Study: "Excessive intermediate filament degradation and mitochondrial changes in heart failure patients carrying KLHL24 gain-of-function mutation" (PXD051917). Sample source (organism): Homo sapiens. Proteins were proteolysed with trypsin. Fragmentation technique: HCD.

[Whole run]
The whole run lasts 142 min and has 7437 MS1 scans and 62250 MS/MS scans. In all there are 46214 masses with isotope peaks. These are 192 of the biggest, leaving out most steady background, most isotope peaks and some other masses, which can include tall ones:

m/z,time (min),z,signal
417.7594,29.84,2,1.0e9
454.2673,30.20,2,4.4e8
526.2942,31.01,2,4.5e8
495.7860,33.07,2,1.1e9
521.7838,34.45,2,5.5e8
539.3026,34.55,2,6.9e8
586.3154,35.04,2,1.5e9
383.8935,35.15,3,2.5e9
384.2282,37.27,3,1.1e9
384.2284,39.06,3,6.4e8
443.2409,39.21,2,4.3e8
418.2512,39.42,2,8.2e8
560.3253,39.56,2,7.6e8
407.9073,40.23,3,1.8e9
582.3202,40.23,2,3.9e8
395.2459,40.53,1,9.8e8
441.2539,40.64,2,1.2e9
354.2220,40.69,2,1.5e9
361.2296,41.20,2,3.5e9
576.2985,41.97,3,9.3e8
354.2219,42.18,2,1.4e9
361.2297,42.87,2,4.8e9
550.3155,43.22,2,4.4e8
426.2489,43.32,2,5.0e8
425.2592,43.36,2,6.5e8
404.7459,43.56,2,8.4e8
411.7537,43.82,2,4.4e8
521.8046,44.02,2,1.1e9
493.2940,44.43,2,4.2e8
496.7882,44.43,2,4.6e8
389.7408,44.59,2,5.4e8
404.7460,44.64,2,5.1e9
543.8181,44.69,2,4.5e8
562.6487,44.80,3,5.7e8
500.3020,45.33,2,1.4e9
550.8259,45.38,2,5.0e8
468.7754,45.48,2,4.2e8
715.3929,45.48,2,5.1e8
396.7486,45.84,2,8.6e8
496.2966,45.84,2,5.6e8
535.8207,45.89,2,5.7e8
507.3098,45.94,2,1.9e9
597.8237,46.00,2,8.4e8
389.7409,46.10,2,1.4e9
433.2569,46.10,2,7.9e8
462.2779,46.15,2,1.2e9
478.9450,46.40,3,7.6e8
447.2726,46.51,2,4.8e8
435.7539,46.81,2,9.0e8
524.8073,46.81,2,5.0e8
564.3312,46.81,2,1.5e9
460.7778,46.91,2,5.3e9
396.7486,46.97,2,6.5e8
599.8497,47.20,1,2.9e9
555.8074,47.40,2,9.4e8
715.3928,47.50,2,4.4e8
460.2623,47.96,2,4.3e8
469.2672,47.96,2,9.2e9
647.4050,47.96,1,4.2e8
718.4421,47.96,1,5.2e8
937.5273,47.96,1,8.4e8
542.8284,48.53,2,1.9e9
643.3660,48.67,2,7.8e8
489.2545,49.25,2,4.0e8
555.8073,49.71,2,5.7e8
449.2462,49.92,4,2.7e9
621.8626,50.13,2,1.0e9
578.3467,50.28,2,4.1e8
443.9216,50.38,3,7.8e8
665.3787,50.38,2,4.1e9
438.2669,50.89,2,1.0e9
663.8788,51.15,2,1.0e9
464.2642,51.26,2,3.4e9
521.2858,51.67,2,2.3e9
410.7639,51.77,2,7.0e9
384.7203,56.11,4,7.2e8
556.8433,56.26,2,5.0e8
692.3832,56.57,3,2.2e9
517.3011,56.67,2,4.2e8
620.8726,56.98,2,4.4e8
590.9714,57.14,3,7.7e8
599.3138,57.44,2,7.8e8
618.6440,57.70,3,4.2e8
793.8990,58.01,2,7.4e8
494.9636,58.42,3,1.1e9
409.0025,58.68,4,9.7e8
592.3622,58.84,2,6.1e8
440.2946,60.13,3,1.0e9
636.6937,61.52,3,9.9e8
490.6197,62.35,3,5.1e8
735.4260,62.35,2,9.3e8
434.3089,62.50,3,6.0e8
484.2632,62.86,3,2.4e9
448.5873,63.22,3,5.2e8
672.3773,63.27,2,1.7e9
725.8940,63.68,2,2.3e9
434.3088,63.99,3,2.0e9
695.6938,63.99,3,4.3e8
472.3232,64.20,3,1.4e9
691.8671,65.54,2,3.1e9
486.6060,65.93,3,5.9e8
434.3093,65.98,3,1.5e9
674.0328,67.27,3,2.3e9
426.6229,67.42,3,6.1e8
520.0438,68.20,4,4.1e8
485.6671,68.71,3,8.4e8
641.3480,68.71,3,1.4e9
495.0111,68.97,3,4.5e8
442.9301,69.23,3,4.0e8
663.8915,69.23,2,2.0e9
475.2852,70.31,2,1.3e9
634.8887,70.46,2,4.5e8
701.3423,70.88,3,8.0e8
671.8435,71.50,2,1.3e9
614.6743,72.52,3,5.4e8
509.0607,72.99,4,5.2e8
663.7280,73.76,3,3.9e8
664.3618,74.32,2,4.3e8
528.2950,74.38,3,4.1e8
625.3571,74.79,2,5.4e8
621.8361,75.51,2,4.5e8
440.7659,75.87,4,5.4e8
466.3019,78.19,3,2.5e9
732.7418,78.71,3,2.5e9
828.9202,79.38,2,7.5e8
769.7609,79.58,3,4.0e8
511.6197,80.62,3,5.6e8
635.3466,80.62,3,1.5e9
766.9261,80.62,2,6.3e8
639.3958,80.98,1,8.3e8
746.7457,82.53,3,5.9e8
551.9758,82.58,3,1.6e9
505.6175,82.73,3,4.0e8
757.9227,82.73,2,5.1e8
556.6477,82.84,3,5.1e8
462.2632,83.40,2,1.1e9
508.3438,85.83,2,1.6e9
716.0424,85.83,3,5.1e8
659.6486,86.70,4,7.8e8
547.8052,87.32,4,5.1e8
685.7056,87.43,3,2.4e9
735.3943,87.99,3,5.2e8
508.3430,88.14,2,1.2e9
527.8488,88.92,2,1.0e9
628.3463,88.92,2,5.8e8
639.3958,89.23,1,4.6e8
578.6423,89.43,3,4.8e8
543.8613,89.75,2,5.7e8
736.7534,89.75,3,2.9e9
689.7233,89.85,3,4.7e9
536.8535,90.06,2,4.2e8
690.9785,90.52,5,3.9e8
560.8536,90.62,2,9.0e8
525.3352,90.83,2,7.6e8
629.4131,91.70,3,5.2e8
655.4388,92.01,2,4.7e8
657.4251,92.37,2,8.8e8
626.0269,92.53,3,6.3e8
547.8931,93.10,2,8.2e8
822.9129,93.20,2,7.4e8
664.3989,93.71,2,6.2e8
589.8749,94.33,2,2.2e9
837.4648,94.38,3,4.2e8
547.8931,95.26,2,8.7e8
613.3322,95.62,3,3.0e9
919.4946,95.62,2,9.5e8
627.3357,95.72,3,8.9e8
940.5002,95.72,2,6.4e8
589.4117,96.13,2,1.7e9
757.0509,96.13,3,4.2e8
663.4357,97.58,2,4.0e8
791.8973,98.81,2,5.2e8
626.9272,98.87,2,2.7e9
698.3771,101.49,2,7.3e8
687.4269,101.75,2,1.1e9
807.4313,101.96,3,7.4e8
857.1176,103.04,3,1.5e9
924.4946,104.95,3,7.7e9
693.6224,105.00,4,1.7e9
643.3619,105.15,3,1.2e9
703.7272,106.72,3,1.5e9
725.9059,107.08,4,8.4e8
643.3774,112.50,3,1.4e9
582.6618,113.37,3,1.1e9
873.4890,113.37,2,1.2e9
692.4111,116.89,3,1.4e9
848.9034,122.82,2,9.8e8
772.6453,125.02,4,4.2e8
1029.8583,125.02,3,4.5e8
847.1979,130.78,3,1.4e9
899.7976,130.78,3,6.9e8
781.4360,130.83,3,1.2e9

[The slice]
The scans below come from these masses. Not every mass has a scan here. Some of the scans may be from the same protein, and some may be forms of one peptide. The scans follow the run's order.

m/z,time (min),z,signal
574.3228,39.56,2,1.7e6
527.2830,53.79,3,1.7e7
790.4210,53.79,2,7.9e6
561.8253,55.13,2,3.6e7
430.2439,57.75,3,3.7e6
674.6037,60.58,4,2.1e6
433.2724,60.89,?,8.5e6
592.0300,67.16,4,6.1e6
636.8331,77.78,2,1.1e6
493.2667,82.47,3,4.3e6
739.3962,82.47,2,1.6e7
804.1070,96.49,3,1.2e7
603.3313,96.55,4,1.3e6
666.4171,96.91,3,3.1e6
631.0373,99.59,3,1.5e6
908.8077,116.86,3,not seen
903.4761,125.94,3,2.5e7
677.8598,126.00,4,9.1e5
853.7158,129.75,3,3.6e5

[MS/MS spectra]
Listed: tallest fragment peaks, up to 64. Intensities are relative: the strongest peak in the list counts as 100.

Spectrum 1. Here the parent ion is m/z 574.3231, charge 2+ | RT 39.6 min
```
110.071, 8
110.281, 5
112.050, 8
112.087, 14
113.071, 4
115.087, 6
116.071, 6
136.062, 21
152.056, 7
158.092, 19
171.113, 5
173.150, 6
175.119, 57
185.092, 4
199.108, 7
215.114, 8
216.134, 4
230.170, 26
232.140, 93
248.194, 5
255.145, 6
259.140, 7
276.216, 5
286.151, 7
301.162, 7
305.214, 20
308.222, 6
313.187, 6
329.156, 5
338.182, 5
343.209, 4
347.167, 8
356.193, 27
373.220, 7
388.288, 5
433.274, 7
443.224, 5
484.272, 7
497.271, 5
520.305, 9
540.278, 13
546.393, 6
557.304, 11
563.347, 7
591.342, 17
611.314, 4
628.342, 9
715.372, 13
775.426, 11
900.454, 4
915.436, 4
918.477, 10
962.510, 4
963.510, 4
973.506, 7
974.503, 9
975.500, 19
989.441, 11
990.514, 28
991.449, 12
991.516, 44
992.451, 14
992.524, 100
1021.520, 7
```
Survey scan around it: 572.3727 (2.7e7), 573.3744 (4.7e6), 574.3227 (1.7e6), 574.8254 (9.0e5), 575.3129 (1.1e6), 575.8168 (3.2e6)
Explained peaks: 175.119 [y1+ +R], 373.220 [y3+ +PT], 557.304 [y5+ +PS], 628.342 [y6+ +A], 715.372 [y7+ +S], 433.274 [b1+ +(+304.21)-Q], 520.305 [b2+ +S], 591.342 [b3+ +A], 775.426 [b5+ +PS], 158.092 [y1-NH3+], 259.140 [y2-NH3+], 356.193 [y3-NH3+], 443.224 [y4-NH3+], 540.278 [y5-NH3+], 611.314 [y6-NH3+], 563.347 [a3+], 112.087 [immonium R-NH3], 305.214 [tag ion]
Peptide call: (+304.21)-QSAPSPTR [near certain, 99%]

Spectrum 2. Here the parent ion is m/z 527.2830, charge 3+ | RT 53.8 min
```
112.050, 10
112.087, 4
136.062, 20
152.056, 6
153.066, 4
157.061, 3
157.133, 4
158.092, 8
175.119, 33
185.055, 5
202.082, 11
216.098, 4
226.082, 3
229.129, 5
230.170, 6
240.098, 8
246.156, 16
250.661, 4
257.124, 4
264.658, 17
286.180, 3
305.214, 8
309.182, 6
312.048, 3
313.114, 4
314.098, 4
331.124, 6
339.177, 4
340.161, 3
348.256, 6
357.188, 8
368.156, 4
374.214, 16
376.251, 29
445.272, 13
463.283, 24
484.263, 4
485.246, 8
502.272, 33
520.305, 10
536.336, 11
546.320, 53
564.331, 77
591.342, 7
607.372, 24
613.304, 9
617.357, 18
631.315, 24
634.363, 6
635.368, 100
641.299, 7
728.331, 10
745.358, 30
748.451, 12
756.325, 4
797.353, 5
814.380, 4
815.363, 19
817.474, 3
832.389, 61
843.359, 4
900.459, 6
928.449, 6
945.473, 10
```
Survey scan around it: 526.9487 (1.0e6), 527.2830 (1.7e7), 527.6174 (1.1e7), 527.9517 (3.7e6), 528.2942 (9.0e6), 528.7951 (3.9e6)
Explained peaks: 175.119 [y1+ +R], 246.156 [y2+ +A], 374.214 [y3+ +Q], 502.272 [y4+ +Q], 631.315 [y5+ +E], 745.358 [y6+ +N], 832.389 [y7+ +S], 945.473 [y8+ +L], 376.251 [b1+ +(+304.21)-A], 463.283 [b2+ +S], 564.331 [b3+ +T], 635.368 [b4+ +A], 748.451 [b5+ +L], 158.092 [y1-NH3+], 229.129 [y2-NH3+], 357.188 [y3-NH3+], 484.263 [y4-H2O+], 485.246 [y4-NH3+], 613.304 [y5-H2O+], 728.331 [y6-NH3+], 814.380 [y7-H2O+], 815.363 [y7-NH3+], 928.449 [y8-NH3+], 445.272 [b2-H2O+], 546.320 [b3-H2O+], 617.357 [b4-H2O+], 817.474 [b6-H2O+], 348.256 [a1+], 536.336 [a3+], 607.372 [a4+], 202.082 [internal-SN], 257.124 [internal-QQ], 313.114 [internal-SNE-H2O], 331.124 [internal-SNE], 112.087 [immonium R-NH3], 305.214 [tag ion]
Peptide call: (+304.21)-ASTALSNEQQAR [near certain, 99%]

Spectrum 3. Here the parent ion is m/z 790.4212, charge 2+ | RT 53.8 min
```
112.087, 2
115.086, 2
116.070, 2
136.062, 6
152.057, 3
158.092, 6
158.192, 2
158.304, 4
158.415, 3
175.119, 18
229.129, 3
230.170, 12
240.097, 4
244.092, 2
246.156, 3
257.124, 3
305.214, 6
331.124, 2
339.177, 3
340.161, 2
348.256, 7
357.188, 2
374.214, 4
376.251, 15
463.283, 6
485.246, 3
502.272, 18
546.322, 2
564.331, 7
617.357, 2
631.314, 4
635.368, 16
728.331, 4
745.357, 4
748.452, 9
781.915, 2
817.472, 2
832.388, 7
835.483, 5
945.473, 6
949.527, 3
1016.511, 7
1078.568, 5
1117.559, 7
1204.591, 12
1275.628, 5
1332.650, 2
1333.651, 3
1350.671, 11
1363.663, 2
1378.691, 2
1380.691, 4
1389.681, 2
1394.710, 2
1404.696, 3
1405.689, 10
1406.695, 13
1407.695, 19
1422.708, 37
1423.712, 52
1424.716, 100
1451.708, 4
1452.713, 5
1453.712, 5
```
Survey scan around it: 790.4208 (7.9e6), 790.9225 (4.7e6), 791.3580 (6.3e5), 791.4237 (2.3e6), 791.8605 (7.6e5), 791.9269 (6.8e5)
Same neutral mass as scan 2, in a different charge state and at about the same time. Recurring here: scan 2's y1+, y2+, y3+, y4+, y5+, y6+, y7+ and y8+.
Explained peaks: 175.119 [y1+ +R], 246.156 [y2+ +A], 374.214 [y3+ +Q], 502.272 [y4+ +Q], 631.314 [y5+ +E], 745.357 [y6+ +N], 832.388 [y7+ +S], 945.473 [y8+ +L], 1016.511 [y9+ +A], 1117.559 [y10+ +T], 1204.591 [y11+ +S], 376.251 [b1+ +(+304.21)-A], 463.283 [b2+ +S], 564.331 [b3+ +T], 635.368 [b4+ +A], 748.452 [b5+ +L], 835.483 [b6+ +S], 949.527 [b7+ +N], 1078.568 [b8+ +E], 158.092 [y1-NH3+], 229.129 [y2-NH3+], 357.188 [y3-NH3+], 485.246 [y4-NH3+], 728.331 [y6-NH3+], 546.322 [b3-H2O+], 617.357 [b4-H2O+], 817.472 [b6-H2O+], 348.256 [a1+], 331.124 [internal-SNE], 112.087 [immonium R-NH3], 305.214 [tag ion]
Peptide call: (+304.21)-ASTALSNEQQAR [near certain, 99%]

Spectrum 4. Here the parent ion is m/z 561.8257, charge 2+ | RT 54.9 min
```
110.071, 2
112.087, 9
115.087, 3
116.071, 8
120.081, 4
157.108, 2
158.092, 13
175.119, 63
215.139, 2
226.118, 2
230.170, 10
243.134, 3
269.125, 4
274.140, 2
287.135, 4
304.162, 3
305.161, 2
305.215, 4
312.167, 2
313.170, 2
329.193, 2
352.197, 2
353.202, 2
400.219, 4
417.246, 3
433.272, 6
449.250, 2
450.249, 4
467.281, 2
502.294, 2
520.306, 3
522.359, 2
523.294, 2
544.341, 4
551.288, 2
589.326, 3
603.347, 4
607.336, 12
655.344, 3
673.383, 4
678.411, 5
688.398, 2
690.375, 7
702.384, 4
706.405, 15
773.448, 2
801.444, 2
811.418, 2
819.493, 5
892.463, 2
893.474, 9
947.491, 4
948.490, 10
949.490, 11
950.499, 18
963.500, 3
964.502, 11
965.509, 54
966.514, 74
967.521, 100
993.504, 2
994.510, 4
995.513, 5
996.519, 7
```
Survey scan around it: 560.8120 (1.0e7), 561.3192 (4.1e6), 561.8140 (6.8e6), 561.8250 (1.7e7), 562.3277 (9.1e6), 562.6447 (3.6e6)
Explained peaks: 175.119 [y1+ +R], 304.162 [y2+ +E], 417.246 [y3+ +L], 603.347 [y5+ +SV], 690.375 [y6+ +S], 433.272 [b1+ +(+304.21)-Q], 520.306 [b2+ +S], 607.336 [b3+ +S], 706.405 [b4+ +V], 819.493 [b5+ +L], 157.108 [y1-H2O+], 158.092 [y1-NH3+], 287.135 [y2-NH3+], 400.219 [y3-NH3+], 502.294 [b2-H2O+], 589.326 [b3-H2O+], 688.398 [b4-H2O+], 678.411 [a4+], 274.140 [internal-SSV], 112.087 [immonium R-NH3], 305.215 [tag ion]
Peptide call: (+304.21)-QSSVLER [near certain, 99%]

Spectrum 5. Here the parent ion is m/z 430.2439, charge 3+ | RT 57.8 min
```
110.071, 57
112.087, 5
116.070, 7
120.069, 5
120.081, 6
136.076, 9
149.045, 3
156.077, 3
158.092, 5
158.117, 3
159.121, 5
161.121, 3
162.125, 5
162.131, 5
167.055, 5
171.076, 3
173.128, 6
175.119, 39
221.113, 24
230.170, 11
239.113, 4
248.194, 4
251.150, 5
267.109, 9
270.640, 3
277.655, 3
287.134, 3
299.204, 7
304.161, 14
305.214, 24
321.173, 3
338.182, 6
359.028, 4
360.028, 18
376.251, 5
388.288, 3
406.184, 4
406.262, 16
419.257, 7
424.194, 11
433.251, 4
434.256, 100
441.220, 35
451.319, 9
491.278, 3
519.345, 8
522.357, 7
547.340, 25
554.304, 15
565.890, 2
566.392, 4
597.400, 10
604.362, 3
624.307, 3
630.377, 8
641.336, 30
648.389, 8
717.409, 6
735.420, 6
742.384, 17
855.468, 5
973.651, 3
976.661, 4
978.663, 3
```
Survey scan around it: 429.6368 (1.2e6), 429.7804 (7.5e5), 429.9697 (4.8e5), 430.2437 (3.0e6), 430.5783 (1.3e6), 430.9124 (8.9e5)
Explained peaks: 175.119 [y1+ +R], 304.161 [y2+ +E], 441.220 [y3+ +H], 221.113 [y3++], 554.304 [y4+ +L], 277.655 [y4++], 641.336 [y5+ +S], 321.173 [y5++], 742.384 [y6+ +T], 855.468 [y7+ +I], 434.256 [b1+ +(+304.21)-E], 547.340 [b2+ +I], 648.389 [b3+ +T], 735.420 [b4+ +S], 158.092 [y1-NH3+], 287.134 [y2-NH3+], 424.194 [y3-NH3+], 624.307 [y5-NH3+], 630.377 [b3-H2O+], 717.409 [b4-H2O+], 406.262 [a1+], 519.345 [a2+], 239.113 [internal-HE-CO], 251.150 [internal-LH], 267.109 [internal-HE], 338.182 [internal-SLH], 110.071 [immonium H], 112.087 [immonium R-NH3], 305.214 [tag ion]
Peptide call: (+304.21)-EITSLHER [near certain, 99%]

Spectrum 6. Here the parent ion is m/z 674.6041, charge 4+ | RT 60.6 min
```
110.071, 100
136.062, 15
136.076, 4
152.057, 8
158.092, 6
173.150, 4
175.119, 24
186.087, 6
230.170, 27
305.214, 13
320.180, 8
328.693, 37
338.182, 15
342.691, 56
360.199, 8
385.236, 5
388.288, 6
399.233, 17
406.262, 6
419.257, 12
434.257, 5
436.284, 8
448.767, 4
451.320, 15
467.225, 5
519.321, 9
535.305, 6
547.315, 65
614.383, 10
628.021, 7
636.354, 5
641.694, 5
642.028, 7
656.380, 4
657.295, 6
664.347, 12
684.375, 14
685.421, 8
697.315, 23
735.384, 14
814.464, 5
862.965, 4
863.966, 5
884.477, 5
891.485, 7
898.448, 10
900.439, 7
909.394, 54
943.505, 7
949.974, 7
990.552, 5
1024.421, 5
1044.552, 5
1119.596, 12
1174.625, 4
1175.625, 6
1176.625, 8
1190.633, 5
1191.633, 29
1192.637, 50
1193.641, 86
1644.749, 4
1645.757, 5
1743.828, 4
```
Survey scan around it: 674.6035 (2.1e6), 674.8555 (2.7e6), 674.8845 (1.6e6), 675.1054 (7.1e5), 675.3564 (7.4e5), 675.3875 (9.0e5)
Explained peaks: 175.119 [y1+ +R], 338.182 [y2+ +Y], 467.225 [y3+ +E], 697.315 [y5+ +TE], 909.394 [y7+ +PD], 1024.421 [y8+ +D], 900.439 [y12++], 949.974 [y13++ +V], 419.257 [b1+ +(+304.21)-N], 547.315 [b2+ +Q], 684.375 [b3+ +H], 342.691 [b3++], 399.233 [b4++ +L], 448.767 [b5++ +V], 158.092 [y1-NH3+], 519.321 [a2+], 656.380 [a3+], 110.071 [immonium H], 136.076 [immonium Y], 305.214 [tag ion]
Peptide call: (+304.21)-NQHLVSQQK(+304.21)DPDTEEYR [near certain, 99%]

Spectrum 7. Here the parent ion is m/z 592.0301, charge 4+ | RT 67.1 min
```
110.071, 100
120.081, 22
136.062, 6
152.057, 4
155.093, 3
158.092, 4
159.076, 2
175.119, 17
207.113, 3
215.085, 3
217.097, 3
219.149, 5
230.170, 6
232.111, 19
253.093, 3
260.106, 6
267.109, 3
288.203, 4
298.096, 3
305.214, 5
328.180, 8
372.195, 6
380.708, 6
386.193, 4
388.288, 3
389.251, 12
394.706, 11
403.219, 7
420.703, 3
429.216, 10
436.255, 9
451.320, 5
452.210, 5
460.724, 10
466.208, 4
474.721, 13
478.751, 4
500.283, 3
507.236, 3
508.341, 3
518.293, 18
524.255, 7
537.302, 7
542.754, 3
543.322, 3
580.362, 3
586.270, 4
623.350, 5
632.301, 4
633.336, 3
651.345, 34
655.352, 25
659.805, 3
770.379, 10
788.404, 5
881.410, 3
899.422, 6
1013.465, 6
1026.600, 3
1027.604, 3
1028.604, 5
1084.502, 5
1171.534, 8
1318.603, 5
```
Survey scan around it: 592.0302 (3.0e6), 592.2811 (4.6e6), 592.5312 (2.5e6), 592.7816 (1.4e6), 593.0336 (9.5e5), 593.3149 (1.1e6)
Explained peaks: 175.119 [y1+ +R], 288.203 [y2+ +I], 389.251 [y3+ +T], 518.293 [y4+ +E], 655.352 [y5+ +H], 328.180 [y5++], 770.379 [y6+ +D], 899.422 [y7+ +E], 1013.465 [y8+ +N], 507.236 [y8++], 1084.502 [y9+ +A], 542.754 [y9++], 1171.534 [y10+ +S], 586.270 [y10++], 1318.603 [y11+ +F], 659.805 [y11++], 436.255 [b1+ +(+304.21)-M], 537.302 [b2+ +T], 651.345 [b3+ +N], 788.404 [b4+ +H], 394.706 [b4++], 474.721 [b5++ +C(+57.02)], 524.255 [b6++ +V], 158.092 [y1-NH3+], 500.283 [y4-H2O+], 881.410 [y7-H2O+], 633.336 [b3-H2O+], 386.193 [b4-NH3++], 466.208 [b5-NH3++], 632.301 [b8-H2O++], 623.350 [a3+], 159.076 [internal-SA], 232.111 [internal-C(+57.02)V-CO], 253.093 [internal-DH], 260.106 [internal-C(+57.02)V], 267.109 [internal-HE], 298.096 [internal-HC(+57.02)], 110.071 [immonium H], 120.081 [immonium F], 305.214 [tag ion]
Peptide call: (+304.21)-MTNHC(+57.02)VFSANEDHETIR [near certain, 99%]

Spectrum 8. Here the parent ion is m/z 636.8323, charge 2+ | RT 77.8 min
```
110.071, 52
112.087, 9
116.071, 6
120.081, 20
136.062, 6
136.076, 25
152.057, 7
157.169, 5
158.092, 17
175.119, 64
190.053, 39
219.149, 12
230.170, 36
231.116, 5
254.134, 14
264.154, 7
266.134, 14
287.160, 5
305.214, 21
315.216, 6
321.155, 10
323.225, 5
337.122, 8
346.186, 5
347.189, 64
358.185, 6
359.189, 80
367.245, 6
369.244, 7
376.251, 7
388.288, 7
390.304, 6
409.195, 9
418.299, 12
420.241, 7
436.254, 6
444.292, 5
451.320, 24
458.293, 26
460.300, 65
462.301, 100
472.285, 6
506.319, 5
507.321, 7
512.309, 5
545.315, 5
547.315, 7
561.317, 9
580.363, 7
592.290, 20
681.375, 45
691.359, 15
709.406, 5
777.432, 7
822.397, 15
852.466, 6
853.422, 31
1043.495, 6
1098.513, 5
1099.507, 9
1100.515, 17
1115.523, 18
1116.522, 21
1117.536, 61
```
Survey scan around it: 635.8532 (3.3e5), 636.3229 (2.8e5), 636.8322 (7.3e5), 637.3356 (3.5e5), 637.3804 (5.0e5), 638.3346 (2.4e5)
Explained peaks: 175.119 [y1+ +R], 681.375 [y5+], 853.422 [y7+ +GD], 420.241 [b1+ +(+304.21)-D], 592.290 [b3+ +GD], 691.359 [b4+ +V], 822.397 [b5+ +M], 158.092 [y1-NH3+], 321.155 [y2-NH3+], 112.087 [immonium R-NH3], 136.076 [immonium Y], 305.214 [tag ion]
Peptide call: (+304.21)-DGDVMLYR [near certain, 99%]

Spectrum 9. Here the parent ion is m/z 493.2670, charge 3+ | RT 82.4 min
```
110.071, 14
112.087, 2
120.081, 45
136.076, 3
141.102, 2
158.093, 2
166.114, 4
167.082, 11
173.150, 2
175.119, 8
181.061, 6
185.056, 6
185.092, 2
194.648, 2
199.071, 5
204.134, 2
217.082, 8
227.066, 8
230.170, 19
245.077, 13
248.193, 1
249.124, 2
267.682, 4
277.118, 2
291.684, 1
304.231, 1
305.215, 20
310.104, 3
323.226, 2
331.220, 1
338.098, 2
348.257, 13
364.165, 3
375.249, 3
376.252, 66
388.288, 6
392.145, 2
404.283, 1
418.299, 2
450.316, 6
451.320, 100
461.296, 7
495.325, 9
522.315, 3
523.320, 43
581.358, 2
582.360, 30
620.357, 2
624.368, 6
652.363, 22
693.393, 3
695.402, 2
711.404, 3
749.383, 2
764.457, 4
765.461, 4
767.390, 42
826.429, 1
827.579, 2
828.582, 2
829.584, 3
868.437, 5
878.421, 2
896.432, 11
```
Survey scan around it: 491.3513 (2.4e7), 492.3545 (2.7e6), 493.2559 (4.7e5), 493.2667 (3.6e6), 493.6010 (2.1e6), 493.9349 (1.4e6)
Explained peaks: 451.320 [y1+ +K(+304.21)], 582.360 [y2+ +M], 291.684 [y2++], 711.404 [y3+ +E], 826.429 [y4+ +D], 376.252 [b1+ +(+304.21)-A], 523.320 [b2+ +F], 652.363 [b3+ +E], 767.390 [b4+ +D], 896.432 [b5+ +E], 693.393 [y3-H2O+], 749.383 [b4-H2O+], 878.421 [b5-H2O+], 348.257 [a1+], 495.325 [a2+], 624.368 [a3+], 868.437 [a5+], 217.082 [internal-ED-CO], 227.066 [internal-ED-H2O], 245.077 [internal-ED], 249.124 [internal-FE-CO], 277.118 [internal-FE], 392.145 [internal-FED], 120.081 [immonium F], 305.215 [tag ion]
Peptide call: (+304.21)-AFEDEMK(+304.21) [near certain, 99%]

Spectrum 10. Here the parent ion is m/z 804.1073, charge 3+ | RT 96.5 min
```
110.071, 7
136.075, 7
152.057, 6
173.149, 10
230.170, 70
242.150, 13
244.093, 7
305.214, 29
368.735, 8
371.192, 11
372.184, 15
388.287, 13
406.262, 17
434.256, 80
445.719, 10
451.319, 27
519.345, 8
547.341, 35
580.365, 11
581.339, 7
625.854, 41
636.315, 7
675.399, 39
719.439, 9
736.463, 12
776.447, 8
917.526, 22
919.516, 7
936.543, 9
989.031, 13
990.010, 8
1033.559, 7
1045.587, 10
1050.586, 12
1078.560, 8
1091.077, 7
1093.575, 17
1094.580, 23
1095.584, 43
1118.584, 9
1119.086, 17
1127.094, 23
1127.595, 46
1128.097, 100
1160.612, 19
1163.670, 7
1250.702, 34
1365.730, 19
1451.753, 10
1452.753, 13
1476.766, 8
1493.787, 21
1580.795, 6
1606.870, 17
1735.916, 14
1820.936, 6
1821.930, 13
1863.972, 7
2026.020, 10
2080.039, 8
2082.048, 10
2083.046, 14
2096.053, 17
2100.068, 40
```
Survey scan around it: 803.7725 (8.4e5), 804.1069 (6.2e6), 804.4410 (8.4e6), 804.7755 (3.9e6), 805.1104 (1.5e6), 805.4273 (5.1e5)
Explained peaks: 451.319 [y1+ +K(+304.21)], 580.365 [y2+ +E], 736.463 [y3+ +R], 368.735 [y3++], 936.543 [y5+ +AE], 1050.586 [y6+ +N], 1163.670 [y7+ +L], 1250.702 [y8+ +S], 625.854 [y8++], 1365.730 [y9+ +D], 1493.787 [y10+ +Q], 1606.870 [y11+ +L], 1735.916 [y12+ +E], 1863.972 [y13+ +Q], 989.031 [y14++ +L], 434.256 [b1+ +(+304.21)-E], 547.341 [b2+ +L], 675.399 [b3+ +Q], 917.526 [b5+ +EL], 1045.587 [b6+ +Q], 1160.612 [b7+ +D], 719.439 [y3-NH3+], 919.516 [y5-NH3+], 1033.559 [y6-NH3+], 1476.766 [y10-NH3+], 406.262 [a1+], 519.345 [a2+], 242.150 [internal-LQ], 244.093 [internal-QD], 371.192 [internal-LQE], 305.214 [tag ion]
Peptide call: (+304.21)-ELQELQDSLNAEREK(+304.21) [near certain, 99%]

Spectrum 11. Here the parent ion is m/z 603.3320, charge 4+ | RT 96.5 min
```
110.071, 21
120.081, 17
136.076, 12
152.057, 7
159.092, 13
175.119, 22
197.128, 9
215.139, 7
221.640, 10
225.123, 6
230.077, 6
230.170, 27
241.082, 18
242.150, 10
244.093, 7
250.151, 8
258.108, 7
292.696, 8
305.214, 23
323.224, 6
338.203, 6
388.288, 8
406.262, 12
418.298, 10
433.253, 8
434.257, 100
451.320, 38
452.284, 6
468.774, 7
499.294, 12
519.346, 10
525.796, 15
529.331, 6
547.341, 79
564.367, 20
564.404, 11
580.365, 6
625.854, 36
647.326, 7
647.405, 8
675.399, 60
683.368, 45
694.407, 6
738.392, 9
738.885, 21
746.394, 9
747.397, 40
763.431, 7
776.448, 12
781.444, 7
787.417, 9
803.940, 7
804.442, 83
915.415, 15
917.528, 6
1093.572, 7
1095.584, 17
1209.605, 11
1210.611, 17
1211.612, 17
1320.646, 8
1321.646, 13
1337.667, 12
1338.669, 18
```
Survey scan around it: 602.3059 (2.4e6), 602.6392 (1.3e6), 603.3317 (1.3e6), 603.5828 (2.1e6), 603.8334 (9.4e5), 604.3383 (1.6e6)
Same neutral mass as scan 10, in a different charge state and at about the same time. Shared peaks include scan 10's b1+, b2+, b3+, b5+, y1+, y2+ and y8++.
Explained peaks: 451.320 [y1+ +K(+304.21)], 580.365 [y2+ +E], 433.253 [y4++ +ER], 468.774 [y5++ +A], 525.796 [y6++ +N], 625.854 [y8++ +SL], 683.368 [y9++ +D], 747.397 [y10++ +Q], 803.940 [y11++ +L], 434.257 [b1+ +(+304.21)-E], 547.341 [b2+ +L], 675.399 [b3+ +Q], 804.442 [b4+ +E], 917.528 [b5+ +L], 738.392 [y10-H2O++], 738.885 [y10-NH3++], 529.331 [b2-H2O+], 787.417 [b4-NH3+], 406.262 [a1+], 519.346 [a2+], 647.405 [a3+], 776.448 [a4+], 242.150 [internal-LQ], 244.093 [internal-QD], 258.108 [internal-QE], 305.214 [tag ion]
Peptide call: (+304.21)-ELQELQDSLNAEREK(+304.21) [near certain, 99%]

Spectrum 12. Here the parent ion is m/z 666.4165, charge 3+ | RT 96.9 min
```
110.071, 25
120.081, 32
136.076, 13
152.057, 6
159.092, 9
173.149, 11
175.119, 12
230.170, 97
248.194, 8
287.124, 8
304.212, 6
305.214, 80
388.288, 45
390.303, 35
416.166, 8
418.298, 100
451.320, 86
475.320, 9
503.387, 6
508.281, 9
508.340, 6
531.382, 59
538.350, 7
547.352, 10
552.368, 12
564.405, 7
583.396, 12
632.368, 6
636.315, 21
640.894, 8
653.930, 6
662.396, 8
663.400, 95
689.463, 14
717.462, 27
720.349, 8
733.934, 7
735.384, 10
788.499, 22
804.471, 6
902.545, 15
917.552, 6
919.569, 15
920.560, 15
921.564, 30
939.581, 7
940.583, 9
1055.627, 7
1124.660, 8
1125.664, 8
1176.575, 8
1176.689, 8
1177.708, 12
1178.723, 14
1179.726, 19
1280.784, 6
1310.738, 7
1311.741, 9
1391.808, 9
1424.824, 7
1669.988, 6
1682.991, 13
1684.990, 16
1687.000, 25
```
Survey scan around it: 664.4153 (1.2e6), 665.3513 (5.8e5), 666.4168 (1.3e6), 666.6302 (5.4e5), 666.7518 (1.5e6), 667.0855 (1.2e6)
Explained peaks: 451.320 [y1+ +K(+304.21)], 663.400 [y3+ +PD], 1280.784 [y6+ +ANK(+304.21)], 640.894 [y6++], 733.934 [y7++ +W], 418.298 [b1+ +(+304.21)-L], 531.382 [b2+ +L], 717.462 [b3+ +W], 788.499 [b4+ +A], 902.545 [b5+ +N], 390.303 [a1+], 503.387 [a2+], 689.463 [a3+], 804.471 [internal-WANK(+304.21)], 159.092 [immonium W], 305.214 [tag ion]
Peptide call: (+304.21)-LLWANK(+304.21)PDK(+304.21) [near certain, 99%]

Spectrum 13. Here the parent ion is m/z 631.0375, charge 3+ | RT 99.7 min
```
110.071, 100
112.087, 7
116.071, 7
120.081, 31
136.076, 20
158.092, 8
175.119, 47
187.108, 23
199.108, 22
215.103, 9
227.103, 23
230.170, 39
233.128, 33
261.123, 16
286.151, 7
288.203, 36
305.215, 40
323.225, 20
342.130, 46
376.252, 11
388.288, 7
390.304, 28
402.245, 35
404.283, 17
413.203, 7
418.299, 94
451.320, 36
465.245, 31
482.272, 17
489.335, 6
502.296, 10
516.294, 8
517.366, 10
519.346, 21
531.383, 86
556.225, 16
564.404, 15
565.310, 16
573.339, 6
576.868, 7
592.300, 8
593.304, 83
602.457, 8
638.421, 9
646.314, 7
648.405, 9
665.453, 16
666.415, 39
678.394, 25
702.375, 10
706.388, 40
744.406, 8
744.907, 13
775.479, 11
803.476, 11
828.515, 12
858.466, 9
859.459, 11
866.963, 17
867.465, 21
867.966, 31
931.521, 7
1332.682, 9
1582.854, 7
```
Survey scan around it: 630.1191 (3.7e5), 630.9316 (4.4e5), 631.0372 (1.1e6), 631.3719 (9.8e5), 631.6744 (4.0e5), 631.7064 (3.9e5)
Explained peaks: 451.320 [y1+ +K(+304.21)], 564.404 [y2+ +I], 665.453 [y3+ +T], 828.515 [y4+ +Y], 418.299 [b1+ +(+304.21)-I], 519.346 [b2+ +T], 666.415 [b3+ +F], 803.476 [b4+ +H], 402.245 [b4++], 648.405 [b3-H2O+], 390.304 [a1+], 638.421 [a3+], 775.479 [a4+], 110.071 [immonium H], 120.081 [immonium F], 136.076 [immonium Y], 305.215 [tag ion]
Peptide call: (+304.21)-ITFHPYYTIK(+304.21) [near certain, 99%]

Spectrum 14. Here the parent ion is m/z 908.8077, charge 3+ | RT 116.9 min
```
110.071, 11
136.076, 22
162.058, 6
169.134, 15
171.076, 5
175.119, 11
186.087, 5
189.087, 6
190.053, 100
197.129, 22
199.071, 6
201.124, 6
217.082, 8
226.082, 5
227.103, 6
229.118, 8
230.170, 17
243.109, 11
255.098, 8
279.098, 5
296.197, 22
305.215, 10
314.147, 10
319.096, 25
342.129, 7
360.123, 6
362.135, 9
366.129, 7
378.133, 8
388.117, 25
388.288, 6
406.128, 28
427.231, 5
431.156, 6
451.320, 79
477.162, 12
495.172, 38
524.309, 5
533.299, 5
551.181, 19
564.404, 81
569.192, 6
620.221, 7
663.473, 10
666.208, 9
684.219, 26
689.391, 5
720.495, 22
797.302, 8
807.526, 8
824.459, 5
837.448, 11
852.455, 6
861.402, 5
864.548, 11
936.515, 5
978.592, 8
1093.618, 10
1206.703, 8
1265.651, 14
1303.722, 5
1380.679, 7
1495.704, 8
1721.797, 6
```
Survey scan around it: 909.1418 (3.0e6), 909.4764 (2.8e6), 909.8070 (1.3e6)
Explained peaks: 451.320 [y1+ +K(+304.21)], 564.404 [y2+ +I], 663.473 [y3+ +V], 720.495 [y4+ +G], 807.526 [y5+ +S], 864.548 [y6+ +G], 978.592 [y7+ +N], 1093.618 [y8+ +D], 1206.703 [y9+ +I], 190.053 [b1+ +(+42.01)-M(+15.99)], 319.096 [b2+ +E], 406.128 [b3+ +S], 569.192 [b4+ +Y], 684.219 [b5+ +D], 797.302 [b6+ +I], 255.098 [b2-CH4SO+], 342.129 [b3-CH4SO+], 388.117 [b3-H2O+], 551.181 [b4-H2O+], 620.221 [b5-CH4SO+], 666.208 [b5-H2O+], 162.058 [a1+], 378.133 [a3+], 169.134 [internal-PV-CO], 186.087 [internal-AN], 189.087 [internal-ES-CO], 197.129 [internal-PV], 199.071 [internal-ES-H2O], 201.124 [internal-DI-CO], 217.082 [internal-ES], 229.118 [internal-DI], 243.109 [internal-NQ], 279.098 [internal-YD], 296.197 [internal-PVV], 314.147 [internal-ANQ], 366.129 [internal-SYD], 427.231 [internal-IANQ], 495.172 [internal-ESYD], 524.309 [internal-PVVID], 136.076 [immonium Y], 305.215 [tag ion]
Peptide call: (+42.01)-M(+15.99)ESYDIIANQPVVIDNGSGVIK(+304.21) [near certain, 99%]

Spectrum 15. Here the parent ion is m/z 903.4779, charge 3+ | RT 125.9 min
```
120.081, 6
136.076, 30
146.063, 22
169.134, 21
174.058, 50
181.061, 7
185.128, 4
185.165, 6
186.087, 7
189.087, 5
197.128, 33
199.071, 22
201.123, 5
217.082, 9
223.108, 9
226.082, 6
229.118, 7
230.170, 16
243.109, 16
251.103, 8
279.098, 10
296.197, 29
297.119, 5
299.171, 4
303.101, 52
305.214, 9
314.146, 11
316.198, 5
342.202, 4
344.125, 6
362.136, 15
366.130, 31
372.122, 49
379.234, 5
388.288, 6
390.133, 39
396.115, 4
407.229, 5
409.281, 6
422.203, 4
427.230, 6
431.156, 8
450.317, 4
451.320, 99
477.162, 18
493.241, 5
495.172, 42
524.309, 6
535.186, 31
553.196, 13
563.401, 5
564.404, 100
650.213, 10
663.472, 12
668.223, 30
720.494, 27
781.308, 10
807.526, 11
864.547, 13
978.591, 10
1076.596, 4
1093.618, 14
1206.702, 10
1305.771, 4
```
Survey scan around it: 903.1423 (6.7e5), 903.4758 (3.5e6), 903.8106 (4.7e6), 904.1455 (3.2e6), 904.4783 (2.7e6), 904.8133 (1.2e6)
Relative to scan 14, the neutral mass is about 15.99 Da lighter. Recurring here: scan 14's y2+, y3+, y4+, y5+, y6+, y7+, y8+ and y9+. Moved by the same mass: that scan's b1+ to 174.058, b2+ to 303.101, b3+ to 390.133, b4+ to 553.196, b5+ to 668.223.
Explained peaks: 451.320 [y1+ +K(+304.21)], 564.404 [y2+ +I], 663.472 [y3+ +V], 720.494 [y4+ +G], 807.526 [y5+ +S], 864.547 [y6+ +G], 978.591 [y7+ +N], 1093.618 [y8+ +D], 1206.702 [y9+ +I], 1305.771 [y10+ +V], 174.058 [b1+ +(+42.01)-M], 303.101 [b2+ +E], 390.133 [b3+ +S], 553.196 [b4+ +Y], 668.223 [b5+ +D], 781.308 [b6+ +I], 1076.596 [y8-NH3+], 372.122 [b3-H2O+], 535.186 [b4-H2O+], 650.213 [b5-H2O+], 146.063 [a1+], 362.136 [a3+], 169.134 [internal-PV-CO], 185.128 [internal-IA], 186.087 [internal-AN], 189.087 [internal-ES-CO], 197.128 [internal-PV], 199.071 [internal-ES-H2O], 201.123 [internal-DI-CO], 217.082 [internal-ES], 223.108 [internal-SY-CO], 229.118 [internal-DI], 243.109 [internal-NQ], 251.103 [internal-SY], 279.098 [internal-YD], 296.197 [internal-PVV], 299.171 [internal-IAN], 314.146 [internal-ANQ], 342.202 [internal-DII], 366.130 [internal-SYD], 409.281 [internal-PVVI], 427.230 [internal-IANQ], 495.172 [internal-ESYD], 524.309 [internal-PVVID], 136.076 [immonium Y], 305.214 [tag ion]
Peptide call: (+42.01)-MESYDIIANQPVVIDNGSGVIK(+304.21) [near certain, 99%]

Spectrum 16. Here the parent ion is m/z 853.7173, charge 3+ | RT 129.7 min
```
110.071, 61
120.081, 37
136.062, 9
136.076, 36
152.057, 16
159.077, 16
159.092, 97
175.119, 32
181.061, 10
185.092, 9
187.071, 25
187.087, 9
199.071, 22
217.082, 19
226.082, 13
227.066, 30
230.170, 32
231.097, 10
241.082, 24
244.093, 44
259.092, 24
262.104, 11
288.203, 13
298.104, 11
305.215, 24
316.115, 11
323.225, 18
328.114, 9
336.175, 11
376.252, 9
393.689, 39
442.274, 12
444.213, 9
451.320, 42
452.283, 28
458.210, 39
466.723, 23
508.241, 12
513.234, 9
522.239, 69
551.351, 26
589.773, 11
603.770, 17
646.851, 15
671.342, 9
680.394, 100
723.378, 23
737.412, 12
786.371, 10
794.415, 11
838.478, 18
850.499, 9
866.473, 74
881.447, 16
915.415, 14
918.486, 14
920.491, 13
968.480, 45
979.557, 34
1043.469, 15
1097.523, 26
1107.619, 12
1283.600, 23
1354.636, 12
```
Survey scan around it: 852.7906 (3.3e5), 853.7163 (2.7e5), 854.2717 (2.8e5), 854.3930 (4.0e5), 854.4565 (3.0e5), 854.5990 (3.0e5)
Explained peaks: 262.104 [y2+ +EN], 452.283 [b1+ +(+304.21)-F], 551.351 [b2+ +V], 680.394 [b3+ +E], 866.473 [b4+ +W], 979.557 [b5+ +L], 1107.619 [b6+ +Q], 244.093 [y2-H2O+], 838.478 [a4+], 298.104 [internal-EGE-H2O], 316.115 [internal-EGE], 120.081 [immonium F], 159.092 [immonium W], 305.215 [tag ion]
Peptide call: (+304.21)-FVEWLQNAEEESESEGEEN [very likely, 90%]

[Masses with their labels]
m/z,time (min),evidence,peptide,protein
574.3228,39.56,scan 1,(+304.21)-QSAPSPTR,RAPGEF1
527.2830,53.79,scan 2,(+304.21)-ASTALSNEQQAR,TPR
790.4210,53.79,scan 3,(+304.21)-ASTALSNEQQAR,TPR
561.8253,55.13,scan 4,(+304.21)-QSSVLER,TPR
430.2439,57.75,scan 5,(+304.21)-EITSLHER,TPR
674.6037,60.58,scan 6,(+304.21)-NQHLVSQQK(+304.21)DPDTEEYR,TPR
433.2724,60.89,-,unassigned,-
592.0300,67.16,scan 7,(+304.21)-MTNHC(+57.02)VFSANEDHETIR,BZW2
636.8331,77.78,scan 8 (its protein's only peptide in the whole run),(+304.21)-DGDVMLYR,WDR6 (rests on one peptide)
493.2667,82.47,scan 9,(+304.21)-AFEDEMK(+304.21),BZW2
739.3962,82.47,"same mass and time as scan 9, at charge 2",(+304.21)-AFEDEMK(+304.21),BZW2
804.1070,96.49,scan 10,(+304.21)-ELQELQDSLNAEREK(+304.21),TPR
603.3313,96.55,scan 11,(+304.21)-ELQELQDSLNAEREK(+304.21),TPR
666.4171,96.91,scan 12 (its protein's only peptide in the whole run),(+304.21)-LLWANK(+304.21)PDK(+304.21),SNX1 (rests on one peptide)
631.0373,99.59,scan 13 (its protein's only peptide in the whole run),(+304.21)-ITFHPYYTIK(+304.21),MT-CYB (rests on one peptide)
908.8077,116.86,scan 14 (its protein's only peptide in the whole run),(+42.01)-M(+15.99)ESYDIIANQPVVIDNGSGVIK(+304.21),ACTR1B (rests on one peptide)
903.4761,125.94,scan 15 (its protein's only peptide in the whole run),(+42.01)-MESYDIIANQPVVIDNGSGVIK(+304.21),ACTR1B (rests on one peptide)
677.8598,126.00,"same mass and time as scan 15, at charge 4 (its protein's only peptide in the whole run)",(+42.01)-MESYDIIANQPVVIDNGSGVIK(+304.21),ACTR1B (rests on one peptide)
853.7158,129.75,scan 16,(+304.21)-FVEWLQNAEEESESEGEEN,BZW2

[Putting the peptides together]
- Scans 2, 3, 4, 5, 6, 10 and 11: 5 peptides of Nucleoprotein TPR (TPR, P12270). These scans cover residues 478-484, 738-745, 1054-1065, 1234-1248 and 1339-1355 of its 2363 residues.
- Scans 7, 9 and 16: 3 peptides of eIF5-mimic protein 1 (BZW2, Q9Y6E2). These scans cover residues 93-109, 128-134 and 401-419 of its 419 residues.